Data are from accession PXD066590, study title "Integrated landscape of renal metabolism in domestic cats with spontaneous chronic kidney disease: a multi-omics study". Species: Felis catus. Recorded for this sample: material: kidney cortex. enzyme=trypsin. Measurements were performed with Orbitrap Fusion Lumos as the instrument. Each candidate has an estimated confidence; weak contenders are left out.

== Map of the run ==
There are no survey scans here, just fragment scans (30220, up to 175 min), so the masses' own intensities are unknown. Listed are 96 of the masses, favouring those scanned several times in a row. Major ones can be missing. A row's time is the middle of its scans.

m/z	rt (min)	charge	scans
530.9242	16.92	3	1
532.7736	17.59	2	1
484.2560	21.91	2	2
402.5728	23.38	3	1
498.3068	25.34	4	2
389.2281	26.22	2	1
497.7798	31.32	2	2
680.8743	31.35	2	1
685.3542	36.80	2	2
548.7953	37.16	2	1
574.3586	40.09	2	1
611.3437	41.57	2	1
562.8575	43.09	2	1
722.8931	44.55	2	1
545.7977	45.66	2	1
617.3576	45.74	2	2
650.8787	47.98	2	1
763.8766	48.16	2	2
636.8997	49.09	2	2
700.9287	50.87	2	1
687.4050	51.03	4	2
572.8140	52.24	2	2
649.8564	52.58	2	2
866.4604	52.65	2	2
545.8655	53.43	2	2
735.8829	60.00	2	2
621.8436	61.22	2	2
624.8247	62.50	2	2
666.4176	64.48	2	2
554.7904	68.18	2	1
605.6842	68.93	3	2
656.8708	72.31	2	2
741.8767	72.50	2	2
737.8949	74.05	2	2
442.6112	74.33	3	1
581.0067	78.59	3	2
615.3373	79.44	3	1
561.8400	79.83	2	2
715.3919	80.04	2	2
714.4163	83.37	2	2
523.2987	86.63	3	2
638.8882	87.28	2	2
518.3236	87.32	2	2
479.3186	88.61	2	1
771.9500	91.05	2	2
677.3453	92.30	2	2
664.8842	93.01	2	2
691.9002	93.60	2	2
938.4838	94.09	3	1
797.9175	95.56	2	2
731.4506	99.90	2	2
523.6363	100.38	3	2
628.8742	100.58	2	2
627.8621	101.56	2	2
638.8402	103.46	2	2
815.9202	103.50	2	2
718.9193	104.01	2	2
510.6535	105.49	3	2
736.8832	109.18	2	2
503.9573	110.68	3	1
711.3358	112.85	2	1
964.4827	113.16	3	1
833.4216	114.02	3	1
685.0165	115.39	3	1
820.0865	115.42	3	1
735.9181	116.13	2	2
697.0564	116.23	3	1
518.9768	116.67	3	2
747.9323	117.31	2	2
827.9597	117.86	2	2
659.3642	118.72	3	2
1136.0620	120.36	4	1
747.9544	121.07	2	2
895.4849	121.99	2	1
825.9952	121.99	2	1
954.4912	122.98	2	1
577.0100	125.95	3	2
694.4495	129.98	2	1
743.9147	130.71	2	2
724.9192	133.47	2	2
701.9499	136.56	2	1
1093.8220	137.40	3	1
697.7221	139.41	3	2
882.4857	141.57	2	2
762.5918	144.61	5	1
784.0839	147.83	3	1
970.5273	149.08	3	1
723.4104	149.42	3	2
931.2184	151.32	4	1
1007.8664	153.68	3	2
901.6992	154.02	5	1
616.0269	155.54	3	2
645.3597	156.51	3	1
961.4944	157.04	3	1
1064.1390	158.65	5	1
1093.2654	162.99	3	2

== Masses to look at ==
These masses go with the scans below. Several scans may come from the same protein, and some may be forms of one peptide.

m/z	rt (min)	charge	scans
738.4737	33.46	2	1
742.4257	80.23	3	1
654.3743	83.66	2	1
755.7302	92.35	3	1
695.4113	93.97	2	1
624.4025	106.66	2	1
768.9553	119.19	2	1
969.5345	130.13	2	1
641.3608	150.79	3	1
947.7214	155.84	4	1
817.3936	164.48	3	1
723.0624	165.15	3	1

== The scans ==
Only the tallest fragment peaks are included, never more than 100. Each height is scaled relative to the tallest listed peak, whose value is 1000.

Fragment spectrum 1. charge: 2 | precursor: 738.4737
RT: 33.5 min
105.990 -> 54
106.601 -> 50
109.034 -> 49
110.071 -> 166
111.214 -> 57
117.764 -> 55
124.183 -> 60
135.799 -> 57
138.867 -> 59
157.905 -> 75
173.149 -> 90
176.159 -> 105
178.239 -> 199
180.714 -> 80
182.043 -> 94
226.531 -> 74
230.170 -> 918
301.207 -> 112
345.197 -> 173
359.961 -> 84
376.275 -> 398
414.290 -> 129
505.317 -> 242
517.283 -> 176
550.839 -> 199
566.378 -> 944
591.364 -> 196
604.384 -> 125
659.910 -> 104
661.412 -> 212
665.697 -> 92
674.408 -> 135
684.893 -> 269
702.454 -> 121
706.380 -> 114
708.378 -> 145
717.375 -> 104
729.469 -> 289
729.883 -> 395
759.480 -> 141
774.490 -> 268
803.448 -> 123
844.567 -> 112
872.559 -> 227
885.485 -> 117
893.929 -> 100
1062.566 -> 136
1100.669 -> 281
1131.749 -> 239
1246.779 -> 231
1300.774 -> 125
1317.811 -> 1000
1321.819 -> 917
Assignments:
376.275	y1
505.317	y2
604.384	y3
774.490	y5
1131.749	y6
566.378	y6++
345.197	b1
702.454	b2
759.480	b3
872.559	b4
1100.669	b6
550.839	b6++
844.567	a4
729.469	parent-H2O++
230.170	tag ion
Assignment: (+229.16)-DK(+229.16)GLVEK(+229.16)
Estimated confidence: near certain, 99%

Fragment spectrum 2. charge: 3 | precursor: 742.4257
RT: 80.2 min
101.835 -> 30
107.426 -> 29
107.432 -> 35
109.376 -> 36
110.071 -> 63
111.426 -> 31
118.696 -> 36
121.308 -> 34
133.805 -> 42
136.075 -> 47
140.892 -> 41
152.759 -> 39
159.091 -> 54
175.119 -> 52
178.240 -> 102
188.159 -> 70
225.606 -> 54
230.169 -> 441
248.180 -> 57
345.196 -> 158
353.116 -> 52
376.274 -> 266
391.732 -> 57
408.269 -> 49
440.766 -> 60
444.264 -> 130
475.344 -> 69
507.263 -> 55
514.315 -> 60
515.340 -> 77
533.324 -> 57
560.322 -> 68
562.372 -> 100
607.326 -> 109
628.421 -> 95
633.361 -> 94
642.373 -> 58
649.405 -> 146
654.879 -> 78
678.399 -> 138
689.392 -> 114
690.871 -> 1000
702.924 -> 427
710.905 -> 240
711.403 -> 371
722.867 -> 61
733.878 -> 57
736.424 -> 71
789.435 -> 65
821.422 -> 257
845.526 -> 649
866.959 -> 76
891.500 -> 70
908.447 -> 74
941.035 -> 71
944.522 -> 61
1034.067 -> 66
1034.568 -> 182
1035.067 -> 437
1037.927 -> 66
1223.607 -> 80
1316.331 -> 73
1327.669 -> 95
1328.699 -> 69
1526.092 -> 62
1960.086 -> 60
Assignments:
376.274	y1
475.344	y2
562.372	y3
649.405	y4
845.526	y6
702.924	y9++
891.500	y12++
941.035	y13++
345.196	b1
444.264	b2
607.326	b3
821.422	b5
908.447	b6
633.361	b7++
690.871	b8++
866.959	b12-H2O++
736.424	parent-H2O+++
560.322	int DSK(+229.16)
136.075	imm. Y
230.169	tag ion
Assignment: (+229.16)-DVYVDSK(+229.16)DPVSSVK(+229.16)
Estimated confidence: near certain, 99%

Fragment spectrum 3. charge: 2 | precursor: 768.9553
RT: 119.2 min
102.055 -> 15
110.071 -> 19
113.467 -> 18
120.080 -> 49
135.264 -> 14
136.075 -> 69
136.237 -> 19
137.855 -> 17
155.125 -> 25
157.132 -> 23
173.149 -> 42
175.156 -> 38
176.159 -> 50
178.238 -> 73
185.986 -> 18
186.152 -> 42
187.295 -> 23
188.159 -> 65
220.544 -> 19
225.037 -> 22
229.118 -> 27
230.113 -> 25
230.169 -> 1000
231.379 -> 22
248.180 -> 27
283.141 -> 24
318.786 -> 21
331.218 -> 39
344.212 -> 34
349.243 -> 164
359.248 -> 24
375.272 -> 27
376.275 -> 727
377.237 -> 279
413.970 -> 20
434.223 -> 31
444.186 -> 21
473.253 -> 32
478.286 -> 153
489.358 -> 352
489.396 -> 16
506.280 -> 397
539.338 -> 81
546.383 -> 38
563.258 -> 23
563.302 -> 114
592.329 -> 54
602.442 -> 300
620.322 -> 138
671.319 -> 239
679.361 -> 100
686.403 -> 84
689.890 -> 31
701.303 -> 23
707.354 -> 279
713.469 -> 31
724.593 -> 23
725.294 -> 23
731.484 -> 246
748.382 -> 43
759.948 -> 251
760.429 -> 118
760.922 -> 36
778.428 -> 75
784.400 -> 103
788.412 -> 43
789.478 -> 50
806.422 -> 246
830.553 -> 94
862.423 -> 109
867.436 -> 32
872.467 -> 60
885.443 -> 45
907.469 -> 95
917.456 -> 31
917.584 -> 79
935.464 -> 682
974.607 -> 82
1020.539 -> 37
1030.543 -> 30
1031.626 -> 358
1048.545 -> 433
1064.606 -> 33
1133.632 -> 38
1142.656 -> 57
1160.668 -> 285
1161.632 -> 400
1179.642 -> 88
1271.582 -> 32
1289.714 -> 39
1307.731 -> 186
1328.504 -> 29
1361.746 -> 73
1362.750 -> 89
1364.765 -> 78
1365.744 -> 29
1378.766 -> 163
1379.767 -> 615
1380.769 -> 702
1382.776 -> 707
Assignments:
376.275	y1
489.358	y2
602.442	y3
731.484	y4
830.553	y5
917.584	y6
974.607	y7
1031.626	y8
1160.668	y9
377.237	b1
506.280	b2
563.302	b3
620.322	b4
707.354	b5
806.422	b6
935.464	b7
1048.545	b8
1161.632	b9
359.248	y1-NH3
713.469	y4-H2O
1142.656	y9-H2O
788.412	b6-H2O
917.456	b7-H2O
1030.543	b8-H2O
349.243	a1
478.286	a2
592.329	a4
679.361	a5
778.428	a6
907.469	a7
1133.632	a9
759.948	parent-H2O++
229.118	int VE
102.055	imm. E
120.080	imm. F
230.169	tag ion
Assignment: (+229.16)-FEGGSVELLK(+229.16)
Estimated confidence: near certain, 99%

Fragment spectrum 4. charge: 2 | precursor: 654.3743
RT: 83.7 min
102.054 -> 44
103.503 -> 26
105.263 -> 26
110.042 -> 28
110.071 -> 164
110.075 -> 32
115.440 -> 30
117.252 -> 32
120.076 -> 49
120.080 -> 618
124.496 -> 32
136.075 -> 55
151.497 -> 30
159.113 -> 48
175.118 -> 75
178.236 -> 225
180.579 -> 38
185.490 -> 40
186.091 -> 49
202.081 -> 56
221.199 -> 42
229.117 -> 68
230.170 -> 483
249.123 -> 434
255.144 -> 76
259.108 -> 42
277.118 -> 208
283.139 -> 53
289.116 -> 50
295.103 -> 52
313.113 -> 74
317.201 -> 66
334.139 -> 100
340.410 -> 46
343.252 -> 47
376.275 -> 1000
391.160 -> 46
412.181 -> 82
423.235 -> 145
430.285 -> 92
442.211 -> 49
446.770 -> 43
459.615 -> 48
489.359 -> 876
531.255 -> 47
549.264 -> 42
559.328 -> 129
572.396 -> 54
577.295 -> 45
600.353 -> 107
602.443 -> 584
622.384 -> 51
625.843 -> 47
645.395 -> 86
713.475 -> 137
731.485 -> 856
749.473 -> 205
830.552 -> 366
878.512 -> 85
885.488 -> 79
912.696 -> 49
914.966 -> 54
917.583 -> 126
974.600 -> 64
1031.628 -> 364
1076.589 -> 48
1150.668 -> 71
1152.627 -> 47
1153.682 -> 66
Compared with scan 3, the neutral mass is about 229.16 Da lighter. Recurring here: scan 3's y1, y2, y3, y4, y5, y6, y7 and y8. Moved by the same mass: scan 3's b2 to 277.118, b3 to 334.139, b4 to 391.160.
Assignments:
376.275	y1
489.359	y2
602.443	y3
731.485	y4
830.552	y5
917.583	y6
974.600	y7
1031.628	y8
277.118	b2
334.139	b3
391.160	b4
713.475	y4-H2O
259.108	b2-H2O
249.123	a2
202.081	int GGS
229.117	int VE
102.054	imm. E
120.080	imm. F
230.170	tag ion
Assignment: FEGGSVELLK(+229.16)
Estimated confidence: near certain, 99%

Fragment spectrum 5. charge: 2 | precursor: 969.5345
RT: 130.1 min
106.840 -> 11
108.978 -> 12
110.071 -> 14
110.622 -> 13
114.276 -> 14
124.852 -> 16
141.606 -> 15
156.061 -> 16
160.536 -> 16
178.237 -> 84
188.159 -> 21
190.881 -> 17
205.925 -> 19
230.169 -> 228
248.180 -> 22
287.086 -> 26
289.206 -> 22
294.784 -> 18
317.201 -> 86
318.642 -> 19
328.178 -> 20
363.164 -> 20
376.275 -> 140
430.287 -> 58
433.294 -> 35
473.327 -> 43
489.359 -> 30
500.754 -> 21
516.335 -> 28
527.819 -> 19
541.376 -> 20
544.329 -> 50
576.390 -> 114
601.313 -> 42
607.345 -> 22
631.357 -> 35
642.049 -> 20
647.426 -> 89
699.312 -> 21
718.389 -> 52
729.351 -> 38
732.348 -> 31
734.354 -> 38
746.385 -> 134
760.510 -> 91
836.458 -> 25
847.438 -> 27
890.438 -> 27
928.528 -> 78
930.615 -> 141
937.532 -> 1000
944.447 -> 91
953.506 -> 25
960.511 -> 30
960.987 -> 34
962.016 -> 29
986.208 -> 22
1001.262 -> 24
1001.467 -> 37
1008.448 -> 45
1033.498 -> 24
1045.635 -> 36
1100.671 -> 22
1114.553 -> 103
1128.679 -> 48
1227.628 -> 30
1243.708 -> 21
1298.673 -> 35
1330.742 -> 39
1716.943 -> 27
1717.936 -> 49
Assignments:
376.275	y1
489.359	y2
576.390	y3
647.426	y4
760.510	y5
930.615	y7
1045.635	y8
317.201	b1
430.287	b2
544.329	b3
631.357	b4
746.385	b5
1008.448	b7
1128.679	y9-CH4SO
1243.708	y10-CH4SO
1330.742	y11-CH4SO
944.447	b7-CH4SO
1001.467	b8-CH4SO
1114.553	b9-CH4SO
1298.673	b11-CH4SO
289.206	a1
516.335	a3
718.389	a5
937.532	parent-CH4SO++
230.169	tag ion
Assignment: (+229.16)-SLNSDM(+15.99)DGILASLK(+229.16)
Estimated confidence: near certain, 99%

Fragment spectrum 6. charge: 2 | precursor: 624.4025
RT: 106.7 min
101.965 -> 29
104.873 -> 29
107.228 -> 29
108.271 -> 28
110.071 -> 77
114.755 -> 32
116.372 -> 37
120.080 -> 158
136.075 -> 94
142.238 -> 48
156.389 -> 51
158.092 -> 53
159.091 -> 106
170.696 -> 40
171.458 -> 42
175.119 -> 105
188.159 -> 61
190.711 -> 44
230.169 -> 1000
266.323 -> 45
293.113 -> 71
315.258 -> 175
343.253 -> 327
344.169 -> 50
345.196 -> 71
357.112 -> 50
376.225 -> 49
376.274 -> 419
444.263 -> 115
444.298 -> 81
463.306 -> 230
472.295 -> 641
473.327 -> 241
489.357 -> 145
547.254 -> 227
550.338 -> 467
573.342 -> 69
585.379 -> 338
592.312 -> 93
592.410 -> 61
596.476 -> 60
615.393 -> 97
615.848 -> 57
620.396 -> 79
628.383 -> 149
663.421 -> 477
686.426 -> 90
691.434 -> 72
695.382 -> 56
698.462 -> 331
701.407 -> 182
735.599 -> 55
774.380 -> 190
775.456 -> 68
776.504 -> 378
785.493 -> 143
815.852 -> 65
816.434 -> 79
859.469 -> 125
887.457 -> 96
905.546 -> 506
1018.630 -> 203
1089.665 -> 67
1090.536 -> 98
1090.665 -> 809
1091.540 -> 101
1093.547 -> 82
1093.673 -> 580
Assignments:
376.274	y1
463.306	y2
550.338	y3
663.421	y4
776.504	y5
905.546	y6
343.253	b1
472.295	b2
585.379	b3
698.462	b4
785.493	b5
315.258	a1
444.298	a2
615.393	parent-H2O++
230.169	tag ion
Assignment: (+229.16)-LEILSSK(+229.16)
Estimated confidence: near certain, 99%

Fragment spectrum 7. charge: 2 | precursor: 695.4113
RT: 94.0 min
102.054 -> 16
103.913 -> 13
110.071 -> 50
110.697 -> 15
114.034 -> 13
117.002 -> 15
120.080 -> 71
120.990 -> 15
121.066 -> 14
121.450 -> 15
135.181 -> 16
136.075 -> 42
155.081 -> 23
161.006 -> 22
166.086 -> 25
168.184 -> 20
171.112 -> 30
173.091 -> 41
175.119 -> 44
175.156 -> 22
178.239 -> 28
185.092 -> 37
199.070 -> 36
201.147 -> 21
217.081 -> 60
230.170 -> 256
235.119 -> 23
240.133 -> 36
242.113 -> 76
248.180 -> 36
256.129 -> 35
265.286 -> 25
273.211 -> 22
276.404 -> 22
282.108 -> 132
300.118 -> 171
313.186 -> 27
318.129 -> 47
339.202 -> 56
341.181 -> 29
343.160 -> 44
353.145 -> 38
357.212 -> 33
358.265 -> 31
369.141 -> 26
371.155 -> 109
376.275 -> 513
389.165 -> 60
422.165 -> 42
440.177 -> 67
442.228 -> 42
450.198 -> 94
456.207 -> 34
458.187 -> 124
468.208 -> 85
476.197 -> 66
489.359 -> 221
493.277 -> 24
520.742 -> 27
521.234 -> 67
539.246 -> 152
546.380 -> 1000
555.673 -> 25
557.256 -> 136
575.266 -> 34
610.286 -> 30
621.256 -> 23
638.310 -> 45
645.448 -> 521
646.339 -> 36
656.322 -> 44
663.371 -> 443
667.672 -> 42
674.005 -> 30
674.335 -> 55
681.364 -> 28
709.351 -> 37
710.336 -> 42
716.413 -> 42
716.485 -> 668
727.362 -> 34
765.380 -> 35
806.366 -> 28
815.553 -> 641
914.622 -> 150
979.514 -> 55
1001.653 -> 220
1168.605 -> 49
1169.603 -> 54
Assignments:
376.275	y1
489.359	y2
546.380	y3
645.448	y4
716.485	y5
815.553	y6
914.622	y7
1001.653	y8
217.081	b2
318.129	b3
389.165	b4
476.197	b5
575.266	b6
674.335	b7
358.265	y1-H2O
199.070	b2-H2O
300.118	b3-H2O
371.155	b4-H2O
458.187	b5-H2O
557.256	b6-H2O
656.322	b7-H2O
727.362	b8-H2O
646.339	a7
155.081	int TA-H2O
171.112	int VA
173.091	int TA
357.212	int ASVV
230.170	tag ion
Assignment: DTTASVVAVGLK(+229.16)
Estimated confidence: near certain, 99%

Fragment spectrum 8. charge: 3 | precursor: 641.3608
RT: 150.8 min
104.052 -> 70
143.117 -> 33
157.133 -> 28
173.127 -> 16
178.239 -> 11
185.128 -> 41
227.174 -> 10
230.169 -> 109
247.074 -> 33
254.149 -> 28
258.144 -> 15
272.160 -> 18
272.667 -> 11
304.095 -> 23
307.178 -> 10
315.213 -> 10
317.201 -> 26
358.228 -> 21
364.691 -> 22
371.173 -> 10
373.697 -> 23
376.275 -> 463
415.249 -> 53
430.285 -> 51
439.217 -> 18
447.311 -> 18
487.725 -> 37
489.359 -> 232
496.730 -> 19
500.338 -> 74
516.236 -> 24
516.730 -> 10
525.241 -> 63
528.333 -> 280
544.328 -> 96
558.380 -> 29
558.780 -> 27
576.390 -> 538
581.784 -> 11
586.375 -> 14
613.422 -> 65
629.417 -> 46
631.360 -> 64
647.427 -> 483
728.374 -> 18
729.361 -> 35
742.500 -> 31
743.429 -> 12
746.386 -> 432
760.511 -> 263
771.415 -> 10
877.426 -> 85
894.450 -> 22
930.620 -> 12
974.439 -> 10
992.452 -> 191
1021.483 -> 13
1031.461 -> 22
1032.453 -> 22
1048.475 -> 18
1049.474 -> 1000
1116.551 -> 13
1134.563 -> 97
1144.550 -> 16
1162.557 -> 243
Relative to scan 5, this peptide measures about 15.99 Da lighter. Shared peaks include that scan's b4, b5, y1, y2, y3, y4, y5 and y7. Moved by the same mass: scan 5's b7 to 992.452.
Assignments:
376.275	y1
489.359	y2
576.390	y3
647.427	y4
760.511	y5
930.620	y7
317.201	b1
430.285	b2
544.328	b3
631.360	b4
746.386	b5
877.426	b6
992.452	b7
1049.474	b8
1162.557	b9
558.380	y3-H2O
629.417	y4-H2O
315.213	y4-H2O++
742.500	y5-H2O
728.374	b5-H2O
729.361	b5-NH3
974.439	b7-H2O
1031.461	b8-H2O
1032.453	b8-NH3
1144.550	b9-H2O
1021.483	a8
1134.563	a9
157.133	int LA-CO
185.128	int LA
227.174	int IL
247.074	int DM
254.149	int LAS-H2O
272.160	int LAS
304.095	int MDG
104.052	imm. M
230.169	tag ion
Assignment: (+229.16)-SLNSDMDGILASLK(+229.16)
Estimated confidence: near certain, 99%

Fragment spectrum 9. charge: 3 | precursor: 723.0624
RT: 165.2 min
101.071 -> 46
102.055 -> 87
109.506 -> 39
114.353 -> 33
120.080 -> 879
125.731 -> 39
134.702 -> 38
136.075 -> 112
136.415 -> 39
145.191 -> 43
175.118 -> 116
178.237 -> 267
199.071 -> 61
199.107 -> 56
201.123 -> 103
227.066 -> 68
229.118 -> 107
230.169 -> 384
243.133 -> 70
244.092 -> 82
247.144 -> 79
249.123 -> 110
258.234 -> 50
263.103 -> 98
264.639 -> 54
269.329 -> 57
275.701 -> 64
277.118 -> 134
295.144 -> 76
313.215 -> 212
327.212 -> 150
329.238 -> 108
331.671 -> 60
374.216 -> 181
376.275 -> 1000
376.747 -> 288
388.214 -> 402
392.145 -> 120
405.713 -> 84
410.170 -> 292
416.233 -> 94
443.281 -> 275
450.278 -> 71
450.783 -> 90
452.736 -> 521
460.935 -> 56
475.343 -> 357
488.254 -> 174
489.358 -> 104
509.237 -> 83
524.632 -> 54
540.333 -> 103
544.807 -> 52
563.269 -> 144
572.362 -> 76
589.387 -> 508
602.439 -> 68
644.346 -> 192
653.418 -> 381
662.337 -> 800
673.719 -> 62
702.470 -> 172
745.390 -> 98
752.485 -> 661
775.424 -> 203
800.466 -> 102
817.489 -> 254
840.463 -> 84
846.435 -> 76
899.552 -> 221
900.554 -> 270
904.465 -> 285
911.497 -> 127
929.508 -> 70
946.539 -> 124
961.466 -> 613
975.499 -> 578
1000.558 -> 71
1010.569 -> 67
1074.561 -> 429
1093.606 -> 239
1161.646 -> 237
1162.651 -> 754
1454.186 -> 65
Assignments:
376.275	y1
475.343	y2
589.387	y3
702.470	y4
817.489	y5
946.539	y6
1093.606	y7
416.233	b2
563.269	b3
662.337	b4
775.424	b5
904.465	b6
975.499	b7
1074.561	b8
572.362	y3-NH3
800.466	y5-NH3
929.508	y6-NH3
840.463	b6-CH4SO
911.497	b7-CH4SO
1010.569	b8-CH4SO
392.145	int FED
102.055	imm. E
120.080	imm. F
230.169	tag ion
Assignment: (+229.16)-ADM(+15.99)VIEAVFEDLNVK(+229.16)
Estimated confidence: near certain, 99%

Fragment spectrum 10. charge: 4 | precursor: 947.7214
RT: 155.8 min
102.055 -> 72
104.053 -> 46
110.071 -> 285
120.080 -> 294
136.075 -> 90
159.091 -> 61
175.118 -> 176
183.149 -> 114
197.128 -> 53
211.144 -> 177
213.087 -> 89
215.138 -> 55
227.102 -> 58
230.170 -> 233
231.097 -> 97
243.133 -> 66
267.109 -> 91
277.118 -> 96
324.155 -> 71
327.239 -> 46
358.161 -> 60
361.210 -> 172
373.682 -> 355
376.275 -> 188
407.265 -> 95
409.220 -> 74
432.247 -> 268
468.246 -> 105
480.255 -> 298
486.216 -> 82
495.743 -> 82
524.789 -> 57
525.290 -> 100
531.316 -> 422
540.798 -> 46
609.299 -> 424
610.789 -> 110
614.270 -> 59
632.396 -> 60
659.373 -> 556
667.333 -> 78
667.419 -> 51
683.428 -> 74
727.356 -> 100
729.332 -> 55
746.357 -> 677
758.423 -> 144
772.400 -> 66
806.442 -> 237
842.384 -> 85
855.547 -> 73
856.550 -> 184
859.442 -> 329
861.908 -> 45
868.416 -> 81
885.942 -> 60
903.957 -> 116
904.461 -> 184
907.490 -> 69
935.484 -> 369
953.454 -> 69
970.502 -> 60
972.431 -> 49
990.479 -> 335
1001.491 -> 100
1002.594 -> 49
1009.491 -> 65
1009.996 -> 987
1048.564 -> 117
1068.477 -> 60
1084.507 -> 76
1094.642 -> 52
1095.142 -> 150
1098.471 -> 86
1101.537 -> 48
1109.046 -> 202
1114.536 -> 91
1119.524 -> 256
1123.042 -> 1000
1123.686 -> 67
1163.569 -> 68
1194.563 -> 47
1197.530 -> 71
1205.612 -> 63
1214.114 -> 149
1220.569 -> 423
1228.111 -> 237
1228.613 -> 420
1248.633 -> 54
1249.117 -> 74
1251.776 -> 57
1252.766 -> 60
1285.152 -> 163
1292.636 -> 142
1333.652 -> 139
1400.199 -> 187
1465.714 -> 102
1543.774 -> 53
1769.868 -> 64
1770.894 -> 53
Assignments:
175.118	y1
409.220	y3
480.255	y4
609.299	y5
746.357	y6
373.682	y6++
859.442	y7
990.479	y8
495.743	y8++
1119.524	y9
1220.569	y10
610.789	y10++
1333.652	y11
667.333	y11++
772.400	y13++
361.210	b1
432.247	b2
531.316	b3
659.373	b4
806.442	b5
935.484	b6
1048.564	b7
1292.636	b9
903.957	b13++
1009.996	b15++
1123.042	b17++
1228.111	b19++
729.332	y6-NH3
1001.491	b15-NH3++
1114.536	b17-NH3++
907.490	a6
183.149	int PL-CO
197.128	int LT-H2O
211.144	int PL
213.087	int PD
215.138	int LT
227.102	int PE
231.097	int TE
243.133	int EL
267.109	int HE
277.118	int FE
324.155	int PEP
358.161	int LED
102.055	imm. E
104.053	imm. M
110.071	imm. H
120.080	imm. F
136.075	imm. Y
230.170	tag ion
904.461	b13++ M+1
1228.613	b19++ M+1
Assignment: (+229.16)-MAVQFELEDLNMRPDPEPLLTEMIHEAAYR
Estimated confidence: near certain, 99%

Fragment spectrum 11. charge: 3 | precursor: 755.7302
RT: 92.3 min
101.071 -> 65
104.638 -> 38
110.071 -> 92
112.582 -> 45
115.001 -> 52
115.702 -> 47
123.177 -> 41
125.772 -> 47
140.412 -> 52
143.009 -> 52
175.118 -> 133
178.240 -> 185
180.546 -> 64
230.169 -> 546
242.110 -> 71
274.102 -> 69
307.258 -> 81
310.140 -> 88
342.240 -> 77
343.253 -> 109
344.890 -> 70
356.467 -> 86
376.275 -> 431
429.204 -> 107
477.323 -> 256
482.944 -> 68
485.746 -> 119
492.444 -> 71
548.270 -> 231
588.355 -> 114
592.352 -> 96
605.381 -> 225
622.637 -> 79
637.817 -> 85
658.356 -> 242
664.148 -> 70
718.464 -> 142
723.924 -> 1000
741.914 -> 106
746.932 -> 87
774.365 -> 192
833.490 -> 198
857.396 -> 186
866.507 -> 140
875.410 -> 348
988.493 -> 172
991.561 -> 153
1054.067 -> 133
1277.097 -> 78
Assignments:
376.275	y1
477.323	y2
605.381	y3
718.464	y4
833.490	y5
991.561	y7
548.270	b3
774.365	b5
875.410	b6
988.493	b7
588.355	y3-NH3
857.396	b6-H2O
274.102	int SAD
101.071	imm. Q
230.169	tag ion
Assignment: (+229.16)-AC(+57.02)SPETLSQASADLQTK(+229.16)
Estimated confidence: near certain, 99%

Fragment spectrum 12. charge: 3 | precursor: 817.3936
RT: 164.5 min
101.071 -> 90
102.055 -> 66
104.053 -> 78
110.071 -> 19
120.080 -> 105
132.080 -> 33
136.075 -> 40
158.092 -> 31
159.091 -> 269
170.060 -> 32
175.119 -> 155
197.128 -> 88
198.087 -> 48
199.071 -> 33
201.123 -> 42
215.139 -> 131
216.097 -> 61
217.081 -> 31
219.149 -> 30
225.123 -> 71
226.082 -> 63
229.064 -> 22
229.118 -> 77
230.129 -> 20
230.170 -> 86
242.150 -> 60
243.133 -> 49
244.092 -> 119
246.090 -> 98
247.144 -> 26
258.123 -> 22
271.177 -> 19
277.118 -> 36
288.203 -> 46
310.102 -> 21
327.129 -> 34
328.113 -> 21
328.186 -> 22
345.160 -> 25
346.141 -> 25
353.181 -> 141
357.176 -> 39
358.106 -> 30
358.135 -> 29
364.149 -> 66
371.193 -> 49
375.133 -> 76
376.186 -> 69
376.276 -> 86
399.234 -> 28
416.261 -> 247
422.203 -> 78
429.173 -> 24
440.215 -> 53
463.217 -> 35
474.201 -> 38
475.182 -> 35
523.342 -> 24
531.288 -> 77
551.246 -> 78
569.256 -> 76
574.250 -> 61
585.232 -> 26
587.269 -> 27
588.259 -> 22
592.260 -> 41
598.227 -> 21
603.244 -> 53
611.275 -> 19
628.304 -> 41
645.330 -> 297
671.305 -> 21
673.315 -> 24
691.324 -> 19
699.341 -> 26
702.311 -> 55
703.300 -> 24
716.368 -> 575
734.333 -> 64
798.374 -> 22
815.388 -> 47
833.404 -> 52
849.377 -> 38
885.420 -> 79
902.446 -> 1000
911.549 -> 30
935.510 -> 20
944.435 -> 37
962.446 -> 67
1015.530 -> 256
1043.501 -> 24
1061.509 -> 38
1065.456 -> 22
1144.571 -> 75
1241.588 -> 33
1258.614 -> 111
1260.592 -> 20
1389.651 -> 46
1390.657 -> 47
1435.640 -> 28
Assignments:
175.119	y1
288.203	y2
416.261	y3
531.288	y4
645.330	y5
716.368	y6
902.446	y7
1015.530	y8
1144.571	y9
1258.614	y10
1389.651	y11
243.133	b2
371.193	b3
587.269	b5
734.333	b6
833.404	b7
962.446	b8
1061.509	b9
1435.640	b12
158.092	y1-NH3
271.177	y2-NH3
399.234	y3-NH3
628.304	y5-NH3
699.341	y6-NH3
885.420	y7-NH3
1241.588	y10-NH3
225.123	b2-H2O
353.181	b3-H2O
440.215	b4-H2O
569.256	b5-H2O
815.388	b7-H2O
944.435	b8-H2O
1043.501	b9-H2O
102.055	a1
215.139	a2
198.087	int QS-H2O
199.071	int SE-H2O
201.123	int VE-CO
216.097	int QS
217.081	int SE
219.149	int FV-CO
226.082	int NE-H2O
229.118	int VE
230.129	int WA-CO
242.150	int LQ
244.092	int NE
246.090	int MN
247.144	int FV
258.123	int WA
277.118	int EF
328.186	int VEV
345.160	int VMN
346.141	int SEF-H2O
357.176	int NEI
358.135	int NDQ
364.149	int SEF
375.133	int MNE
376.186	int EFV
429.173	int ANDQ
463.217	int SEFV
474.201	int EVMN
101.071	imm. Q
104.053	imm. M
120.080	imm. F
159.091	imm. W
1390.657	y11 M+1
Assignment: ELQSEFVEVMNEIWANDQIR
Estimated confidence: near certain, 99%

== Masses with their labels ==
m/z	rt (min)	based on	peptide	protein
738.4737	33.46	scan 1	(+229.16)-DK(+229.16)GLVEK(+229.16)	HADHA
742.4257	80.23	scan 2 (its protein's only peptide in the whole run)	(+229.16)-DVYVDSK(+229.16)DPVSSVK(+229.16)	NDUFAF4 (rests on one peptide)
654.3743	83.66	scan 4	FEGGSVELLK(+229.16)	HADHA
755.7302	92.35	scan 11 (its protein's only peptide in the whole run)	(+229.16)-AC(+57.02)SPETLSQASADLQTK(+229.16)	TRIM25 (rests on one peptide)
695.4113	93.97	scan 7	DTTASVVAVGLK(+229.16)	HADHA
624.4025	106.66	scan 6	(+229.16)-LEILSSK(+229.16)	GOSR2
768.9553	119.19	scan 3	(+229.16)-FEGGSVELLK(+229.16)	HADHA
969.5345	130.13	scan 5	(+229.16)-SLNSDM(+15.99)DGILASLK(+229.16)	HADHA
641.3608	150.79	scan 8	(+229.16)-SLNSDMDGILASLK(+229.16)	HADHA
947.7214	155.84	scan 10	(+229.16)-MAVQFELEDLNMRPDPEPLLTEMIHEAAYR	PMPCA
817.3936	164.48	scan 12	ELQSEFVEVMNEIWANDQIR	HADHA
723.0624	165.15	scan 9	(+229.16)-ADM(+15.99)VIEAVFEDLNVK(+229.16)	HADHA

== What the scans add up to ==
- Scans 1, 3, 4, 5, 7, 8, 9 and 12: 6 peptides of enoyl-CoA hydratase (HADHA, A0ABI7XMS2). These scans cover residues 67-86, 261-267, 441-455, 520-531, 611-620 and 647-660 of its 791 residues.